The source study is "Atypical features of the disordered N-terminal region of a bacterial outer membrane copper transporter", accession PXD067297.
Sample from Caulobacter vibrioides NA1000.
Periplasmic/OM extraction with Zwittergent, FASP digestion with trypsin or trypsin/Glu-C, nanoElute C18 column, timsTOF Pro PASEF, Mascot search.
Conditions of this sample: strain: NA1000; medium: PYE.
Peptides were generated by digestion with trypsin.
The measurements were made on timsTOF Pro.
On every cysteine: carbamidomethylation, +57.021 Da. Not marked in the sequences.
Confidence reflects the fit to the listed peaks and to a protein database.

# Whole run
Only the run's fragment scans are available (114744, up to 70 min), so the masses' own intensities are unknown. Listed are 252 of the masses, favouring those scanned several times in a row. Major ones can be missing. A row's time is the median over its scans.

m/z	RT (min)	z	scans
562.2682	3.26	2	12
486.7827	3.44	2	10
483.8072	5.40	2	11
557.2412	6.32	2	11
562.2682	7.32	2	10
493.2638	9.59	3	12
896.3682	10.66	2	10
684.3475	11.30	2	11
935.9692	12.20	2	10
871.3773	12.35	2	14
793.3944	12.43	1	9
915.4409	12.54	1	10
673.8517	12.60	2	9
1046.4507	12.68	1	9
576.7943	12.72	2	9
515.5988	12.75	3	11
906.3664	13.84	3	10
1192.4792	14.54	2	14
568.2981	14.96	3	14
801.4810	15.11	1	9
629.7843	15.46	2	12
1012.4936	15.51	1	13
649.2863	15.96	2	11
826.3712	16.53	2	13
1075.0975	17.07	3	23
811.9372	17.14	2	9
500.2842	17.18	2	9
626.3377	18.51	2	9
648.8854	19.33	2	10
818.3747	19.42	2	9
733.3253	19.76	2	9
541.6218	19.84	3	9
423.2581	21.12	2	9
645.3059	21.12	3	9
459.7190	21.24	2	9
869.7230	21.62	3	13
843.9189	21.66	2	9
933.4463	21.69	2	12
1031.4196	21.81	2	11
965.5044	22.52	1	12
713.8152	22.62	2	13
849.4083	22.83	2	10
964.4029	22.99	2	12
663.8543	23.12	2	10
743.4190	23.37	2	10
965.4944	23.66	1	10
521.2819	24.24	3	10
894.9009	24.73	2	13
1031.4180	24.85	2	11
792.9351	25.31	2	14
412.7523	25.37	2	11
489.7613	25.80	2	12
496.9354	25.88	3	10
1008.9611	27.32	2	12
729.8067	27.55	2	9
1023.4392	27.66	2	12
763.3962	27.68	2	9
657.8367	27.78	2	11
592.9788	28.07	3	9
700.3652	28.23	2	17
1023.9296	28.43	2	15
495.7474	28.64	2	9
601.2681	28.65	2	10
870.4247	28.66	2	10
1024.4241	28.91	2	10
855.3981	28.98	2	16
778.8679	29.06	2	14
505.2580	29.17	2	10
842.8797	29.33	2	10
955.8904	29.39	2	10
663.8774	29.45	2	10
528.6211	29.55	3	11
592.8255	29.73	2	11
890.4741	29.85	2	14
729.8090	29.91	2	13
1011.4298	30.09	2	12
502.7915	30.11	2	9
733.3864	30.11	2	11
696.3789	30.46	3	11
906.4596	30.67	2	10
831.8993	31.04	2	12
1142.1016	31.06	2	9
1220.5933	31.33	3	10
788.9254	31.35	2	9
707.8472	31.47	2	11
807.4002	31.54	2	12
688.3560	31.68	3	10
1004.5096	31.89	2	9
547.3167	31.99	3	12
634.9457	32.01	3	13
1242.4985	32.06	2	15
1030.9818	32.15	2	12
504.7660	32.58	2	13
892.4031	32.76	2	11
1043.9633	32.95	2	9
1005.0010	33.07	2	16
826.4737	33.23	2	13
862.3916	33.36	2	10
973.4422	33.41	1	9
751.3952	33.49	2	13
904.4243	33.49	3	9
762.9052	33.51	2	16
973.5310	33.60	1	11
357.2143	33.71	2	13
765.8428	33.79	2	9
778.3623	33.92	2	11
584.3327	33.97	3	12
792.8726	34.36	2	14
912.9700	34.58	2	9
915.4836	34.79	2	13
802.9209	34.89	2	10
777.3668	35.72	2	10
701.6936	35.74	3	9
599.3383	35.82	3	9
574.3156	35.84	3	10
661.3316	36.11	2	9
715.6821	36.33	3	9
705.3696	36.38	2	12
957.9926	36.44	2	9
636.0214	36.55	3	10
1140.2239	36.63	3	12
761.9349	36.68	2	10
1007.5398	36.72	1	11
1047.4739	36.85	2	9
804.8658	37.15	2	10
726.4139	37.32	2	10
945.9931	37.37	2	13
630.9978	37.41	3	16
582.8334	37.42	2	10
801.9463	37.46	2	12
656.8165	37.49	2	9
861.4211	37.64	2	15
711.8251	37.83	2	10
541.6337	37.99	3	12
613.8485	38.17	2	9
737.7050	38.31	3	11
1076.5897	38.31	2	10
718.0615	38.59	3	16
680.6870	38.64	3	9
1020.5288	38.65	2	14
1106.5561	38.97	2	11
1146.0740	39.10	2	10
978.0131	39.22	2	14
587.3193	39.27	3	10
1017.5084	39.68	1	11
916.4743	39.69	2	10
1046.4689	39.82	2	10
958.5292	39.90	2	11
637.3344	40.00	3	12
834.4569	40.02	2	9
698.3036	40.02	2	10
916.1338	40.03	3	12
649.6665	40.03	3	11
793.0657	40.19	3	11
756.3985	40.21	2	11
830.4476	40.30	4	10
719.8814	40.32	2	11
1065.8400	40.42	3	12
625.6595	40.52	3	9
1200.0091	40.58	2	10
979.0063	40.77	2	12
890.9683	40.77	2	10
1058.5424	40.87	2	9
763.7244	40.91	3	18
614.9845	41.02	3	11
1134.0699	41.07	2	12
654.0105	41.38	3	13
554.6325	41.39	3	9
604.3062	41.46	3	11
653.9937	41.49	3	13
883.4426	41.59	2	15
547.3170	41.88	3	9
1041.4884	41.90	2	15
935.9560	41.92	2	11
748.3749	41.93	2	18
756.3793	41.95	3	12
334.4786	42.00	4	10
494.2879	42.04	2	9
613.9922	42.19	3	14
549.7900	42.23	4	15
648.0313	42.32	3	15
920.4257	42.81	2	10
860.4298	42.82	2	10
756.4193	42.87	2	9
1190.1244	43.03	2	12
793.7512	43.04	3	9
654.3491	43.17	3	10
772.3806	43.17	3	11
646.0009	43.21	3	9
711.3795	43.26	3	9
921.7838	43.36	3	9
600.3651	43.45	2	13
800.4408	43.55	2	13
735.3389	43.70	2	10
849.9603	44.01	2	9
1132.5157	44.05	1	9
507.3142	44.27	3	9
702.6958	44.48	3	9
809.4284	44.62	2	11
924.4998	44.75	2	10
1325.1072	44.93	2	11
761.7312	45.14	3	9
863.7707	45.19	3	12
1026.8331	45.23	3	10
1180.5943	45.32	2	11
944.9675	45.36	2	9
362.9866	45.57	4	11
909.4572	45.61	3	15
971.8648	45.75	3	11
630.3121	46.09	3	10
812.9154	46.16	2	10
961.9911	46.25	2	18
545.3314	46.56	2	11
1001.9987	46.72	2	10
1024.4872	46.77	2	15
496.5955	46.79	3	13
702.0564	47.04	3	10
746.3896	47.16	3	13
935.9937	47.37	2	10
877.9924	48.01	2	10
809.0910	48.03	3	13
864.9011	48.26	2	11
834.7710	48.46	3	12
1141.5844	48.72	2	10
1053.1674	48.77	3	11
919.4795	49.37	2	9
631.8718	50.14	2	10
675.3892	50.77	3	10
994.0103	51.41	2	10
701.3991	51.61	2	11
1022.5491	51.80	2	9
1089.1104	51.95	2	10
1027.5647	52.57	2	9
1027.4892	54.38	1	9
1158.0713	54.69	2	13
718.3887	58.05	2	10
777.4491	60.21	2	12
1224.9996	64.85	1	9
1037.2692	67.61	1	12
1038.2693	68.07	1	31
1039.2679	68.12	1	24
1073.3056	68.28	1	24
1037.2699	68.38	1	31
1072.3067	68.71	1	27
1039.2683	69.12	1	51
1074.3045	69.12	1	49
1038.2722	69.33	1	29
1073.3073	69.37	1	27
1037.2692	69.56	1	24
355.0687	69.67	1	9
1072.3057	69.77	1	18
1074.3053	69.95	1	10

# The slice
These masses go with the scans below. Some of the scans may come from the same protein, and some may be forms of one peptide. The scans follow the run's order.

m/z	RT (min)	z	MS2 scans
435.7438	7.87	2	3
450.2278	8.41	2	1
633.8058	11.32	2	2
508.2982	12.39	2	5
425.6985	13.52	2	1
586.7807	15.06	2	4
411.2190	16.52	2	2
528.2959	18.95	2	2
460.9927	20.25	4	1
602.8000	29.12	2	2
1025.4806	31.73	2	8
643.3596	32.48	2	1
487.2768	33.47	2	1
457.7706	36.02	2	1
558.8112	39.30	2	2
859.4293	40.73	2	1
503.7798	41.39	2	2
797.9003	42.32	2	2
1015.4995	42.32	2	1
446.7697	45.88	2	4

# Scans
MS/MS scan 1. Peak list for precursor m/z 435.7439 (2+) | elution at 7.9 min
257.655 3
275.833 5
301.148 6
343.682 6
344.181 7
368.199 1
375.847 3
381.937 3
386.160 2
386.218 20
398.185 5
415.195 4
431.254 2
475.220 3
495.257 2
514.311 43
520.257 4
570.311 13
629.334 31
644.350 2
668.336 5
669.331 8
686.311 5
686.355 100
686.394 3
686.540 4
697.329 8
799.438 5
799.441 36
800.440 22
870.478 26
Sequences that fit: {"ALGDKNPR": 0.99}
Source protein: Uncharacterized protein (CCNA_00712, A0A0H3C642)
What each peak is: 257.655 y4++, 301.148 int. GDK, 343.682 y6++, 386.218 y3, 415.195 int. GDKN, 514.311 y4, 629.334 y5, 668.336 y6-H2O, 669.331 y6-NH3, 686.355 y6, 799.441 y7, 800.440 y7 13C, 870.478 precursor

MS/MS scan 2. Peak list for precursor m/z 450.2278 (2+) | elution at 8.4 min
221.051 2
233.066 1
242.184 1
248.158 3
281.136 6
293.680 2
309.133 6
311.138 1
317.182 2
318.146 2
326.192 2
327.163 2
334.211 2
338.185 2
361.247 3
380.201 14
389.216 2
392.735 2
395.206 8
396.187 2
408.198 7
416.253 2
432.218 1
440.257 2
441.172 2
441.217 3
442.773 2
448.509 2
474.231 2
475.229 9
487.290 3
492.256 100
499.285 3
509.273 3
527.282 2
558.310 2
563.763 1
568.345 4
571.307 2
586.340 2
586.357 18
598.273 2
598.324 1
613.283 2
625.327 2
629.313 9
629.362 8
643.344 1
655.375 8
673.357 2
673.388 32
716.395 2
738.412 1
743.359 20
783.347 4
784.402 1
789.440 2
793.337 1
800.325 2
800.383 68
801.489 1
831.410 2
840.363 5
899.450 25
Sequences that fit: {"VGGGHPGYR": 0.99}
Source protein: Citrate lyase beta subunit (CCNA_03094, A0A0H3CAR4)
What each peak is: 309.133 int. GGGH, 318.146 int. PGY, 338.185 y2, 395.206 y3, 408.198 b5, 441.217 precursor-H2O++, 475.229 y4-NH3, 492.256 y4, 629.313 y5, 743.359 y7, 783.347 y8-NH3, 800.383 y8, 899.450 precursor

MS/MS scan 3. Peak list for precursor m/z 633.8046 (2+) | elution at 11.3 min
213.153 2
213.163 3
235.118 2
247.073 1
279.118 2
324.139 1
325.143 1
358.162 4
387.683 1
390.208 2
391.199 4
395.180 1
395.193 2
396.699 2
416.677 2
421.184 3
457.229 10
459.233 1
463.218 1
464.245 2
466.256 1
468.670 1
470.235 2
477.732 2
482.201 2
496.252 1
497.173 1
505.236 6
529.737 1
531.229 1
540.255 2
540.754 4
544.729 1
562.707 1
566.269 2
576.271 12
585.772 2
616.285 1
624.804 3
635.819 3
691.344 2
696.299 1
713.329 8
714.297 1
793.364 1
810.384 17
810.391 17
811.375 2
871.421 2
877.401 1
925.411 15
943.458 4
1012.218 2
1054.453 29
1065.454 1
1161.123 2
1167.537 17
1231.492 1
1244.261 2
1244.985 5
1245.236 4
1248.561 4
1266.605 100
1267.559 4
Sequences that fit: {"VIEDPHADGSAR": 0.99}
Source protein: Citrate lyase beta subunit (CCNA_03094, A0A0H3CAR4)
What each peak is: 213.163 b2, 358.162 int. IED, 390.208 y4, 421.184 int. DPHA, 457.229 b4, 505.236 y5, 576.271 y6, 624.804 precursor-H2O++, 691.344 b6, 696.299 y7-NH3, 713.329 y7, 793.364 y8-NH3, 810.384 y8, 877.401 b8, 925.411 y9, 1054.453 y10, 1167.537 y11, 1266.605 precursor

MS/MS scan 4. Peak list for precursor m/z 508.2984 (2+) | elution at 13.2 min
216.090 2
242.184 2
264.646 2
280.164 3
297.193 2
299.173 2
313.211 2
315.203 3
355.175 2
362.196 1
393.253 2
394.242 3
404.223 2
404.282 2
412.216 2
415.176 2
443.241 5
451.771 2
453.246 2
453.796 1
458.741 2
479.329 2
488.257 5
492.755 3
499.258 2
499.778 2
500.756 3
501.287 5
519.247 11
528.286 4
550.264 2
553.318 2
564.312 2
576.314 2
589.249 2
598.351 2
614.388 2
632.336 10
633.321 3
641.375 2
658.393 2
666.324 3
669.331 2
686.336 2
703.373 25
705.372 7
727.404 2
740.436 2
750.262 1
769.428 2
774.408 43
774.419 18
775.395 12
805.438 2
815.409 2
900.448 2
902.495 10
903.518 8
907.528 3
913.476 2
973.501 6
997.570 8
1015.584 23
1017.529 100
Sequences that fit: {"LKAAIDQTR": 0.99}
Source protein: phosphoserine transaminase (CCNA_03323, A0A0H3CCZ2)
What each peak is: 242.184 b2, 404.223 y3, 443.241 y8-NH3++, 479.329 b5-H2O, 499.778 precursor-NH3++, 519.247 y4, 632.336 y5, 686.336 y6-NH3, 703.373 y6, 740.436 b7, 774.408 y7, 902.495 y8, 1015.584 precursor

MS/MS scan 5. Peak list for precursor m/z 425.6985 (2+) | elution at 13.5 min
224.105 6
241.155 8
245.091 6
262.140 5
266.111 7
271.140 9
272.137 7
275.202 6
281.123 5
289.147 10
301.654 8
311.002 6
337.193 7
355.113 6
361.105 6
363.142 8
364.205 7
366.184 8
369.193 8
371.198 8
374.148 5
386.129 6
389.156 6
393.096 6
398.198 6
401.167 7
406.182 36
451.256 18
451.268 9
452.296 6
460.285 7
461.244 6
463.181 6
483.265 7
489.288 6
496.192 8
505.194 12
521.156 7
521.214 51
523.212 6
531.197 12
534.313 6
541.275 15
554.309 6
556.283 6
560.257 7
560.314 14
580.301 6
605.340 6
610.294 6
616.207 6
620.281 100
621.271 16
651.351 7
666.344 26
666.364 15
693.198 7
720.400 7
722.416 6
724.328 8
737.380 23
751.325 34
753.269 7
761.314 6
Sequences that fit: {"VMVDCAR": 0.98}
Source protein: Citrate lyase beta subunit (CCNA_03094, A0A0H3CAR4)
What each peak is: 389.156 y3-NH3, 406.182 y3, 521.214 y4, 620.281 y5, 751.325 y6

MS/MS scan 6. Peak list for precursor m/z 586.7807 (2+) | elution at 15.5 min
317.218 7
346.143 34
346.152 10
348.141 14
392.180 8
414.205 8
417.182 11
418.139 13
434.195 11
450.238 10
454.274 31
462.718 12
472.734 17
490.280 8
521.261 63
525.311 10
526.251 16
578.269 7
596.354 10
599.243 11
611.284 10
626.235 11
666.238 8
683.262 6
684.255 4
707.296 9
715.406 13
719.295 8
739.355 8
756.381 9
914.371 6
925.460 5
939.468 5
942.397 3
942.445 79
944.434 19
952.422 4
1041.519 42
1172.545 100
Sequences that fit: {"MVDACAAHGIK": 0.99}
Source protein: Citrate lyase beta subunit (CCNA_03094, A0A0H3CAR4)
What each peak is: 317.218 y3, 346.143 b3, 414.205 y8++, 417.182 b4, 418.139 int. DACA, 454.274 y4, 462.718 y9-H2O++, 521.261 y10++, 525.311 y5, 578.269 precursor-NH3++, 596.354 y6, 719.295 b7, 739.355 y7-NH3, 756.381 y7, 942.445 y9, 1041.519 y10

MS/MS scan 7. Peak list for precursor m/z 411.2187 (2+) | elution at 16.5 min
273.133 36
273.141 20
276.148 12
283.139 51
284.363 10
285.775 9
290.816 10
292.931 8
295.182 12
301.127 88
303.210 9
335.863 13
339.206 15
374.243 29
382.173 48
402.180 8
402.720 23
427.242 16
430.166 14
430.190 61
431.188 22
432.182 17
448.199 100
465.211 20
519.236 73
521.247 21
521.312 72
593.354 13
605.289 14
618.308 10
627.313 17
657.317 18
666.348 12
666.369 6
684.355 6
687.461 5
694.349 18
Sequences that fit: {"HYFAVGK": 0.98}
Source protein: Uncharacterized protein (CCNA_00712, A0A0H3C642)
What each peak is: 273.133 a2, 301.127 b2, 374.243 y4, 430.190 b3-H2O, 448.199 b3, 519.236 b4, 521.312 y5, 618.308 b5, 657.317 b6-H2O

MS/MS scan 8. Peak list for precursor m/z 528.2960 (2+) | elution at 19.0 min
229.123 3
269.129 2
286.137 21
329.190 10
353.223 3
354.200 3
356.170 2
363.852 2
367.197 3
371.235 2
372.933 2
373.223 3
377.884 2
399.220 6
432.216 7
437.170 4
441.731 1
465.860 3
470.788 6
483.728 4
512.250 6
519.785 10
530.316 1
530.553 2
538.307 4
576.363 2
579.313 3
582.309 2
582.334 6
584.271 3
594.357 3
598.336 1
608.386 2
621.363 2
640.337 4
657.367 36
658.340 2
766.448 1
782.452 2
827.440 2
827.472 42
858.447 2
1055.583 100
Sequences that fit: {"DLGLKPGEAR": 0.98}
Source protein: Uncharacterized protein (CCNA_00712, A0A0H3C642)
What each peak is: 229.123 b2, 286.137 b3, 329.190 y6++, 399.220 b4, 432.216 y4, 470.788 y9++, 512.250 y5-NH3, 519.785 precursor-NH3++, 640.337 y6-NH3, 657.367 y6, 827.472 y8, 1055.583 precursor

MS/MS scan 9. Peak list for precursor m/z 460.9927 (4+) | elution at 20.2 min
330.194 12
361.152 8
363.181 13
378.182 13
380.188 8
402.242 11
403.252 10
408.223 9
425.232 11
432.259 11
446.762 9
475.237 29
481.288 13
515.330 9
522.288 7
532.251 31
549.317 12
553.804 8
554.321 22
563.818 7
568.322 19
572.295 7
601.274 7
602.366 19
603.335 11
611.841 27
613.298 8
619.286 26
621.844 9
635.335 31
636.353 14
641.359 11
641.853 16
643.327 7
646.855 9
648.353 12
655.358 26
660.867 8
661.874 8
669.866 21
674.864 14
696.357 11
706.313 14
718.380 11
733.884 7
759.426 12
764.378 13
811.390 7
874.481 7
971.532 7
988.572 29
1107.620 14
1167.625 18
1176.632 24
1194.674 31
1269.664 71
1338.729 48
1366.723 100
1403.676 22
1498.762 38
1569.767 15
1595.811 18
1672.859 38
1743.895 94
Sequences that fit: {"PAIRPARPEFSSGPCAK": 0.99}
Source protein: phosphoserine transaminase (CCNA_03323, A0A0H3CCZ2)
What each peak is: 330.194 b9+++, 361.152 y3-NH3, 378.182 y3, 408.223 b11+++, 475.237 y4, 532.251 y5, 568.322 b10++, 601.274 y6-H2O, 603.335 b11-NH3++, 611.841 b11++, 619.286 y6, 655.358 b12++, 674.864 b13-H2O++, 706.313 y7, 971.532 b9-NH3, 988.572 b9, 1338.729 a13, 1366.723 b13, 1403.676 y13, 1672.859 y15, 1743.895 y16

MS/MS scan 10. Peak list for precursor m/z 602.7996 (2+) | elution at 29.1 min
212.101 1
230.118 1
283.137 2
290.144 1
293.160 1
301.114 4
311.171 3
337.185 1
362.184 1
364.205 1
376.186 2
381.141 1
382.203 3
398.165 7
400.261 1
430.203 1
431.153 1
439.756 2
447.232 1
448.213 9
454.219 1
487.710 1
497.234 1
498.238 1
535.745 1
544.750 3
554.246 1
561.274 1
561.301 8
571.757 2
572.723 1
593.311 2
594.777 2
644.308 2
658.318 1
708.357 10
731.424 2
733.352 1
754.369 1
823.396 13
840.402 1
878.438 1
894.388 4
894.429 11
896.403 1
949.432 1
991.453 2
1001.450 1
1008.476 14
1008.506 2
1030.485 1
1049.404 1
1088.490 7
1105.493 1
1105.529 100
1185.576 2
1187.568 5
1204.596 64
Sequences that fit: {"VPNADFISADR": 0.99}
Source protein: phosphoserine transaminase (CCNA_03323, A0A0H3CCZ2)
What each peak is: 212.101 int. PN, 283.137 int. PNA, 290.144 y2, 293.160 b3-H2O, 301.114 int. NAD, 311.171 b3, 376.186 int. DFI, 382.203 b4, 398.165 int. PNAD, 430.203 y4-H2O, 448.213 y4, 497.234 b5, 544.750 y10-NH3++, 561.301 y5, 644.308 b6, 658.318 int. PNADFI, 708.357 y6, 823.396 y7, 894.429 y8, 991.453 y9-NH3, 1008.476 y9, 1030.485 b10, 1088.490 y10-NH3, 1105.529 y10, 1204.596 precursor

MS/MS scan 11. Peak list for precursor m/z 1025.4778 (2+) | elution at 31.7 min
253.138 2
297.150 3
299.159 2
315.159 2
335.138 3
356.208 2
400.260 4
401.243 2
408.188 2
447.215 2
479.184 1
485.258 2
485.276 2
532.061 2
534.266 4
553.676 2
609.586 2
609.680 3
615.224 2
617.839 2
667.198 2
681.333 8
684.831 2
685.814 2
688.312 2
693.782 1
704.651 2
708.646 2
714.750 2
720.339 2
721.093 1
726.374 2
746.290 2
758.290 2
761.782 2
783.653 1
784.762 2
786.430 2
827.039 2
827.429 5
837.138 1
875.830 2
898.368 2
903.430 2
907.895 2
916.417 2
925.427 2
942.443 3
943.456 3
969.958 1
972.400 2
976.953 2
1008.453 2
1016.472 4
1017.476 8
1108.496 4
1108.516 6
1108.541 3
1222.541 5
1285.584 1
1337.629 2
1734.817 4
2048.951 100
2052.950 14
Sequences that fit: unassigned
Part of the spectrum fits: VTNIGGDGLNPNTDFSQGSR [z=2] - 485.276 b5, 534.266 y5, 681.333 y6, 827.429 b9, 1108.496 y10, 1222.541 y11

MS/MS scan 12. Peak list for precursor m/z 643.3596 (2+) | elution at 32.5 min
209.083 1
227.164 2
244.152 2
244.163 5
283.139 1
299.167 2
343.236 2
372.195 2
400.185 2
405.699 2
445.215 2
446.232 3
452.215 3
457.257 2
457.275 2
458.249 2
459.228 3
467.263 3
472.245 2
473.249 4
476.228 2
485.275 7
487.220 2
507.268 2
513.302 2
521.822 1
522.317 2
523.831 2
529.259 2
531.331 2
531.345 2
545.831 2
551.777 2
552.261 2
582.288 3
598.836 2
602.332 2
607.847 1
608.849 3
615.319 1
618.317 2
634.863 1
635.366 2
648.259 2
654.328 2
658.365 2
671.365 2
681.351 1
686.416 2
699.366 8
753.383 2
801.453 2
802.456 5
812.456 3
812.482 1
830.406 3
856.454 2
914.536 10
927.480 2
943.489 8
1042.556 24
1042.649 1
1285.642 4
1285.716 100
Sequences that fit: {"AGDKIDVIMVPK": 0.99}
Source protein: Citrate lyase beta subunit (CCNA_03094, A0A0H3CAR4)
What each peak is: 244.163 y2, 343.236 y3, 372.195 b4, 457.257 y4-NH3, 457.275 a5, 459.228 int. DVIM, 467.263 b5-H2O, 472.245 b9++, 485.275 b5, 513.302 y9-NH3++, 521.822 y9++, 582.288 b6-H2O, 598.836 y11-H2O++, 607.847 y11++, 681.351 b7-H2O, 686.416 y6, 699.366 b7, 801.453 y7, 812.456 b8, 914.536 y8, 943.489 b9, 1042.556 b10, 1042.649 y9, 1285.716 precursor

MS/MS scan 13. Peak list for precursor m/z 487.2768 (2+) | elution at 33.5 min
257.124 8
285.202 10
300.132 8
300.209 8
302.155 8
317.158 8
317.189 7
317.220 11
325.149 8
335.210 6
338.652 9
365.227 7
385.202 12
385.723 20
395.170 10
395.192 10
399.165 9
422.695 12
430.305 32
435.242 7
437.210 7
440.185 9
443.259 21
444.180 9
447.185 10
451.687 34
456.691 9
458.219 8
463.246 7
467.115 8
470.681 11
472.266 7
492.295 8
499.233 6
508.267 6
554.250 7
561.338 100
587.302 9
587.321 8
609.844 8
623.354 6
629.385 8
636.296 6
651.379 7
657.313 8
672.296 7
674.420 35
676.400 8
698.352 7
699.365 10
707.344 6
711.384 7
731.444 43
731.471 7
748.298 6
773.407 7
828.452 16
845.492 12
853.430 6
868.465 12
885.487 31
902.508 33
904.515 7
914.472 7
Sequences that fit: {"AGNGIMIGLK": 0.99}
Source protein: Glyoxalase family protein (CCNA_02610, A0A0H3CB31)
What each peak is: 300.132 b4, 302.155 int. GIM, 317.220 y3, 430.305 y4, 561.338 y5, 674.420 y6, 731.444 y7, 828.452 y8-NH3, 845.492 y8, 885.487 y9-NH3, 902.508 y9

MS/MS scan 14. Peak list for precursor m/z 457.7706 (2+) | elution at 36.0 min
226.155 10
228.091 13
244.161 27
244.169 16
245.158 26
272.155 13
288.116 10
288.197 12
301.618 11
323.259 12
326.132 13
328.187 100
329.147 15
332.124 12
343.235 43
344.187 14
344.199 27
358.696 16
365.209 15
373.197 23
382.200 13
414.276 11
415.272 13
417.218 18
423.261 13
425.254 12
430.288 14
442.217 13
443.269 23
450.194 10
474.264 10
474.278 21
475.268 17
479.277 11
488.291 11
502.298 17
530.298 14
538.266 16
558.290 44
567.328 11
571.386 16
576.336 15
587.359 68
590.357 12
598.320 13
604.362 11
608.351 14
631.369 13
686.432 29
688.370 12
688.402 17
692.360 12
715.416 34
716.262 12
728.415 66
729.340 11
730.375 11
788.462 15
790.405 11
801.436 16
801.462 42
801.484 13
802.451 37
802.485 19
Relative to scan 12, the neutral mass is about 371.18 Da lighter. Shared peaks include scan 12's y2, y3, y6 and y7. Moved by the same mass: that scan's b7 to 328.187 (b3 here).
Sequences that fit: {"IDVIMVPK": 0.99}
Source protein: Citrate lyase beta subunit (CCNA_03094, A0A0H3CAR4)
What each peak is: 226.155 y2-H2O, 244.169 y2, 328.187 b3, 343.235 y3, 423.261 b4-H2O, 443.269 int. VIMV, 474.278 y4, 587.359 y5, 686.432 y6, 801.462 y7

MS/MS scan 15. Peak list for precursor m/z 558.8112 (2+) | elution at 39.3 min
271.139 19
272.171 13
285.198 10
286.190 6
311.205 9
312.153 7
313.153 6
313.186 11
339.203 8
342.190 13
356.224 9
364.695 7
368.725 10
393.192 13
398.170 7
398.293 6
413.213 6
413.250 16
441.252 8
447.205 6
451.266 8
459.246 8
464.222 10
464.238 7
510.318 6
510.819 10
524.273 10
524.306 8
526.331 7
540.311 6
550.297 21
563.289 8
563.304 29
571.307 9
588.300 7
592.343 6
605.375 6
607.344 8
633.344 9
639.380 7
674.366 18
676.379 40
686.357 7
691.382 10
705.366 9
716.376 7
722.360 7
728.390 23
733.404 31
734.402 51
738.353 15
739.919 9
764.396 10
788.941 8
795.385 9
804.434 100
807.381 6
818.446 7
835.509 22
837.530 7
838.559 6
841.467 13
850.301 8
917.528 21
Sequences that fit: {"GAALAGLVAMSR": 0.99}
Source protein: Citrate lyase beta subunit (CCNA_03094, A0A0H3CAR4)
What each peak is: 313.186 b4, 393.192 y3, 413.250 a6, 441.252 b6, 447.205 y4-NH3, 464.222 y4, 550.297 precursor-NH3++, 563.304 y5, 676.379 y6, 716.376 y7-NH3, 733.404 y7, 804.434 y8, 917.528 y9

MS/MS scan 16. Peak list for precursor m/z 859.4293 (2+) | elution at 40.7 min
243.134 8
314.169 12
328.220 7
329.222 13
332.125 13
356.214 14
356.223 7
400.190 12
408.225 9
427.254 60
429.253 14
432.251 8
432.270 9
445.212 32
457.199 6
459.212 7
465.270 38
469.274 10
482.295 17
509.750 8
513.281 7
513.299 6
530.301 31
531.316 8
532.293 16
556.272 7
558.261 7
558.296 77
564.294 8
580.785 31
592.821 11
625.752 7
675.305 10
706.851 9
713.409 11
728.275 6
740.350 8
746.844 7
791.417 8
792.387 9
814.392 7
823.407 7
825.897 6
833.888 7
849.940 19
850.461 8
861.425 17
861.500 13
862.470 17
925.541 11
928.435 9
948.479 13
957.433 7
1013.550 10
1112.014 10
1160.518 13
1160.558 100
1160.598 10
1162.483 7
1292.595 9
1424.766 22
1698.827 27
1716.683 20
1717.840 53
Sequences that fit: {"ILEAMPDGTGVAMIDGK": 0.90}
Source protein: Citrate lyase beta subunit (CCNA_03094, A0A0H3CAR4)
What each peak is: 314.169 int. LEA, 328.220 a3, 332.125 int. EAM, 356.214 b3, 427.254 b4, 432.251 y4, 445.212 int. LEAM, 530.301 a5, 558.296 b5, 580.785 y12++, 928.435 b9, 948.479 y10, 1160.558 y12, 1717.840 precursor

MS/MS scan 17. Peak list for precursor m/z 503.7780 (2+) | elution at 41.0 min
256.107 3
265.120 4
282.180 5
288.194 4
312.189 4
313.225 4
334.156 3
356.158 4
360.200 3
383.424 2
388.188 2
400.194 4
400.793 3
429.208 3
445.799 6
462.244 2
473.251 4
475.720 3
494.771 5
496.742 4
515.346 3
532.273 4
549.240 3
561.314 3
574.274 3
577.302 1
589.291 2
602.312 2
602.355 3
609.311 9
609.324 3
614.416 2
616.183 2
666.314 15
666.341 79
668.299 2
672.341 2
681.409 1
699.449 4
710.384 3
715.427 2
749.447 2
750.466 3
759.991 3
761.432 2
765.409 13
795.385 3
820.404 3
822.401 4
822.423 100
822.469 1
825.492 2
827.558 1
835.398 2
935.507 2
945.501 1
Sequences that fit: {"ALGVGFWTR": 0.99}
Source protein: Citrate lyase beta subunit (CCNA_03094, A0A0H3CAR4)
What each peak is: 334.156 int. FW, 462.244 y3, 494.771 precursor-H2O++, 609.311 y4, 666.341 y5, 765.409 y6, 822.423 y7, 935.507 y8

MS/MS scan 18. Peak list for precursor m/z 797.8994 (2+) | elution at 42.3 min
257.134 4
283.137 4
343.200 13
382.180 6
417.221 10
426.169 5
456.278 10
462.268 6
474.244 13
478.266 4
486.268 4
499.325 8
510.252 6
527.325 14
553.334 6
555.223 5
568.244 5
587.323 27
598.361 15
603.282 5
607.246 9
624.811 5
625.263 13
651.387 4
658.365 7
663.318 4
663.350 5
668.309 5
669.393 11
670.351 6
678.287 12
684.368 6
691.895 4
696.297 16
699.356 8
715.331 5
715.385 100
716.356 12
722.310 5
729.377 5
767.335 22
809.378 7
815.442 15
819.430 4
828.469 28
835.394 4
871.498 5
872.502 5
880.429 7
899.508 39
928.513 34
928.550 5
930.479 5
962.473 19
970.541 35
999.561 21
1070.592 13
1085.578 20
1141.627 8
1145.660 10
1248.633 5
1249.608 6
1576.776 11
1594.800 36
Sequences that fit: {"AGAFYDAALGALGNQR": 0.99}
Source protein: Glyoxalase family protein (CCNA_02610, A0A0H3CB31)
What each peak is: 417.221 y3, 426.169 int. FYD, 474.244 y4, 587.323 y5, 607.246 b6-H2O, 625.263 b6, 658.365 y6, 668.309 a7, 678.287 b7-H2O, 696.297 b7, 715.385 y7, 767.335 b8, 828.469 y8, 880.429 b9, 899.508 y9, 970.541 y10, 1085.578 y11, 1248.633 y12, 1594.800 precursor

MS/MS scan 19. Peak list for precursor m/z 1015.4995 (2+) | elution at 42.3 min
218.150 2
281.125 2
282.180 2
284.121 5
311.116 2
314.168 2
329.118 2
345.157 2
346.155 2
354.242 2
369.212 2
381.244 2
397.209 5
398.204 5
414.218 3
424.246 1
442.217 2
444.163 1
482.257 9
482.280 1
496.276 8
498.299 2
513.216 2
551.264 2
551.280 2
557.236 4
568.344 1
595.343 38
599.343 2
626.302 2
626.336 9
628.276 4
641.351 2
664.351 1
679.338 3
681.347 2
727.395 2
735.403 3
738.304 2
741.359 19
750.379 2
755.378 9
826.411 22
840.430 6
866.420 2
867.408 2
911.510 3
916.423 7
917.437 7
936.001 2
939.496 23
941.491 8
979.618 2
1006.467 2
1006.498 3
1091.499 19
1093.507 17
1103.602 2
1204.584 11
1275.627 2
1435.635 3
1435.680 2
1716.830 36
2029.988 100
Sequences that fit: {"VVDPAICALPEDAQADFAK": 0.99}
Source protein: phosphoserine transaminase (CCNA_03323, A0A0H3CCZ2)
What each peak is: 218.150 y2, 282.180 int. PAI, 314.168 b3, 345.157 int. AIC, 397.209 int. DPAI, 482.257 b5, 551.280 y5, 595.343 b6, 626.336 int. PAICAL, 679.338 y6, 750.379 y7, 755.378 b7, 826.411 b8, 916.423 y17++, 939.496 b9, 1006.498 precursor-H2O++, 1091.499 y10, 1204.584 y11, 1275.627 y12, 1435.635 y13, 1716.830 y16, 2029.988 precursor

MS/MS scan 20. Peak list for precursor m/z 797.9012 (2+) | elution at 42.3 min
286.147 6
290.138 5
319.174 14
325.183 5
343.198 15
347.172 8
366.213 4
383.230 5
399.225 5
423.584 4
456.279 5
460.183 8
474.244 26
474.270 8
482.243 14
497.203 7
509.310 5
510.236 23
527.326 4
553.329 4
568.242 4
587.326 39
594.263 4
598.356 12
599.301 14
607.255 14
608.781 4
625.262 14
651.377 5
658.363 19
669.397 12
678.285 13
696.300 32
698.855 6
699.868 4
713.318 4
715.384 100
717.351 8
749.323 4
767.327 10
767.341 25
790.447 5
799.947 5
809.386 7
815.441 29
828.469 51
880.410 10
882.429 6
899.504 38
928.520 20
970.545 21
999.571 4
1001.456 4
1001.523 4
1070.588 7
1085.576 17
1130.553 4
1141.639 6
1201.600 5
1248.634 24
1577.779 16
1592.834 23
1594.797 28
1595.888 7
The same precursor as scan 18 and at about the same time. Shared peaks include scan 18's y5, y6, y7, y8, y9, y10, y11 and y12.
Sequences that fit: {"AGAFYDAALGALGNQR": 0.99}
Source protein: Glyoxalase family protein (CCNA_02610, A0A0H3CB31)
What each peak is: 319.174 a4, 347.172 b4, 474.244 y4, 482.243 a5, 497.203 int. AFYD, 510.236 b5, 587.326 y5, 607.255 b6-H2O, 625.262 b6, 658.363 y6, 678.285 b7-H2O, 696.300 b7, 715.384 y7, 749.323 b8-H2O, 767.341 b8, 828.469 y8, 899.504 y9, 970.545 y10, 1085.576 y11, 1248.634 y12, 1594.797 precursor

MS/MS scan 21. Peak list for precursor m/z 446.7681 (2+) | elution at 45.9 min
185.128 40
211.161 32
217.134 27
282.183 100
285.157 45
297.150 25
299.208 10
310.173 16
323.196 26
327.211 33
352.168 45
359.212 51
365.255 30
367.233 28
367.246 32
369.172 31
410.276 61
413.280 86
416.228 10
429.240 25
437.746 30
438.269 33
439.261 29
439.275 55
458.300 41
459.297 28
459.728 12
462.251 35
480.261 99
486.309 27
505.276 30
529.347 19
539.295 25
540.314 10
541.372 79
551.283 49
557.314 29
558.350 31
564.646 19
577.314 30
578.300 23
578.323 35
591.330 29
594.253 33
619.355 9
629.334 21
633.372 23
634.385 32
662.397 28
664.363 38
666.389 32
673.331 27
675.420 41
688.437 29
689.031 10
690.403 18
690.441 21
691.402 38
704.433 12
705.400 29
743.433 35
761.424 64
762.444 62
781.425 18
Sequences that fit: {"GFFKPLAI": 0.99}
Source protein: Citrate lyase beta subunit (CCNA_03094, A0A0H3CAR4)
What each peak is: 185.128 y2-H2O, 282.183 int. PLA, 352.168 b3, 410.276 int. KPLA, 413.280 y4, 462.251 b4-H2O, 480.261 b4, 486.309 int. FKPL, 541.372 y5, 577.314 b5, 688.437 y6, 690.403 b6, 743.433 b7-H2O, 761.424 b7

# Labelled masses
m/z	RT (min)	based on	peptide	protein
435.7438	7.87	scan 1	ALGDKNPR	Uncharacterized protein (A0A0H3C642)
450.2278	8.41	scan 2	VGGGHPGYR	Citrate lyase beta subunit (A0A0H3CAR4)
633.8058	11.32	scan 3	VIEDPHADGSAR	Citrate lyase beta subunit (A0A0H3CAR4)
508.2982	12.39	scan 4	LKAAIDQTR	phosphoserine transaminase (A0A0H3CCZ2)
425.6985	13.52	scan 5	VMVDCAR	Citrate lyase beta subunit (A0A0H3CAR4)
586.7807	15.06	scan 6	MVDACAAHGIK	Citrate lyase beta subunit (A0A0H3CAR4)
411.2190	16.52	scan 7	HYFAVGK	Uncharacterized protein (A0A0H3C642)
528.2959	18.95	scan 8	DLGLKPGEAR	Uncharacterized protein (A0A0H3C642)
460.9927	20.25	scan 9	PAIRPARPEFSSGPCAK	phosphoserine transaminase (A0A0H3CCZ2)
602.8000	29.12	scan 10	VPNADFISADR	phosphoserine transaminase (A0A0H3CCZ2)
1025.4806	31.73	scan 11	no label	-
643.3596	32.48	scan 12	AGDKIDVIMVPK	Citrate lyase beta subunit (A0A0H3CAR4)
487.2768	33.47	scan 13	AGNGIMIGLK	Glyoxalase family protein (A0A0H3CB31)
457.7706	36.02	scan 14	IDVIMVPK	Citrate lyase beta subunit (A0A0H3CAR4)
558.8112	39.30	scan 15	GAALAGLVAMSR	Citrate lyase beta subunit (A0A0H3CAR4)
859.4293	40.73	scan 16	ILEAMPDGTGVAMIDGK	Citrate lyase beta subunit (A0A0H3CAR4)
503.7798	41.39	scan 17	ALGVGFWTR	Citrate lyase beta subunit (A0A0H3CAR4)
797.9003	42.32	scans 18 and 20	AGAFYDAALGALGNQR	Glyoxalase family protein (A0A0H3CB31)
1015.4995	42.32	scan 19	VVDPAICALPEDAQADFAK	phosphoserine transaminase (A0A0H3CCZ2)
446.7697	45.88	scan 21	GFFKPLAI	Citrate lyase beta subunit (A0A0H3CAR4)

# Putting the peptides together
- Scans 1, 7 and 8: 3 peptides of Uncharacterized protein (CCNA_00712, A0A0H3C642). These scans cover residues 32-38 and 82-99 of its 104 residues.
- Scans 2, 3, 5, 6, 12, 14, 15, 16, 17 and 21: 10 peptides of Citrate lyase beta subunit (CCNA_03094, A0A0H3CAR4). These scans cover residues 9-16, 71-82, 88-96, 116-127, 200-220, 235-245, 303-319 and 331-337 of its 352 residues.
- Scans 4, 9, 10 and 19: 4 peptides of phosphoserine transaminase (CCNA_03323, A0A0H3CCZ2). These scans cover residues 8-24, 51-59, 154-164 and 319-337 of its 396 residues.
- Scans 13, 18 and 20: 2 peptides of Glyoxalase family protein (CCNA_02610, A0A0H3CB31). These scans cover residues 15-30 and 62-71 of its 125 residues.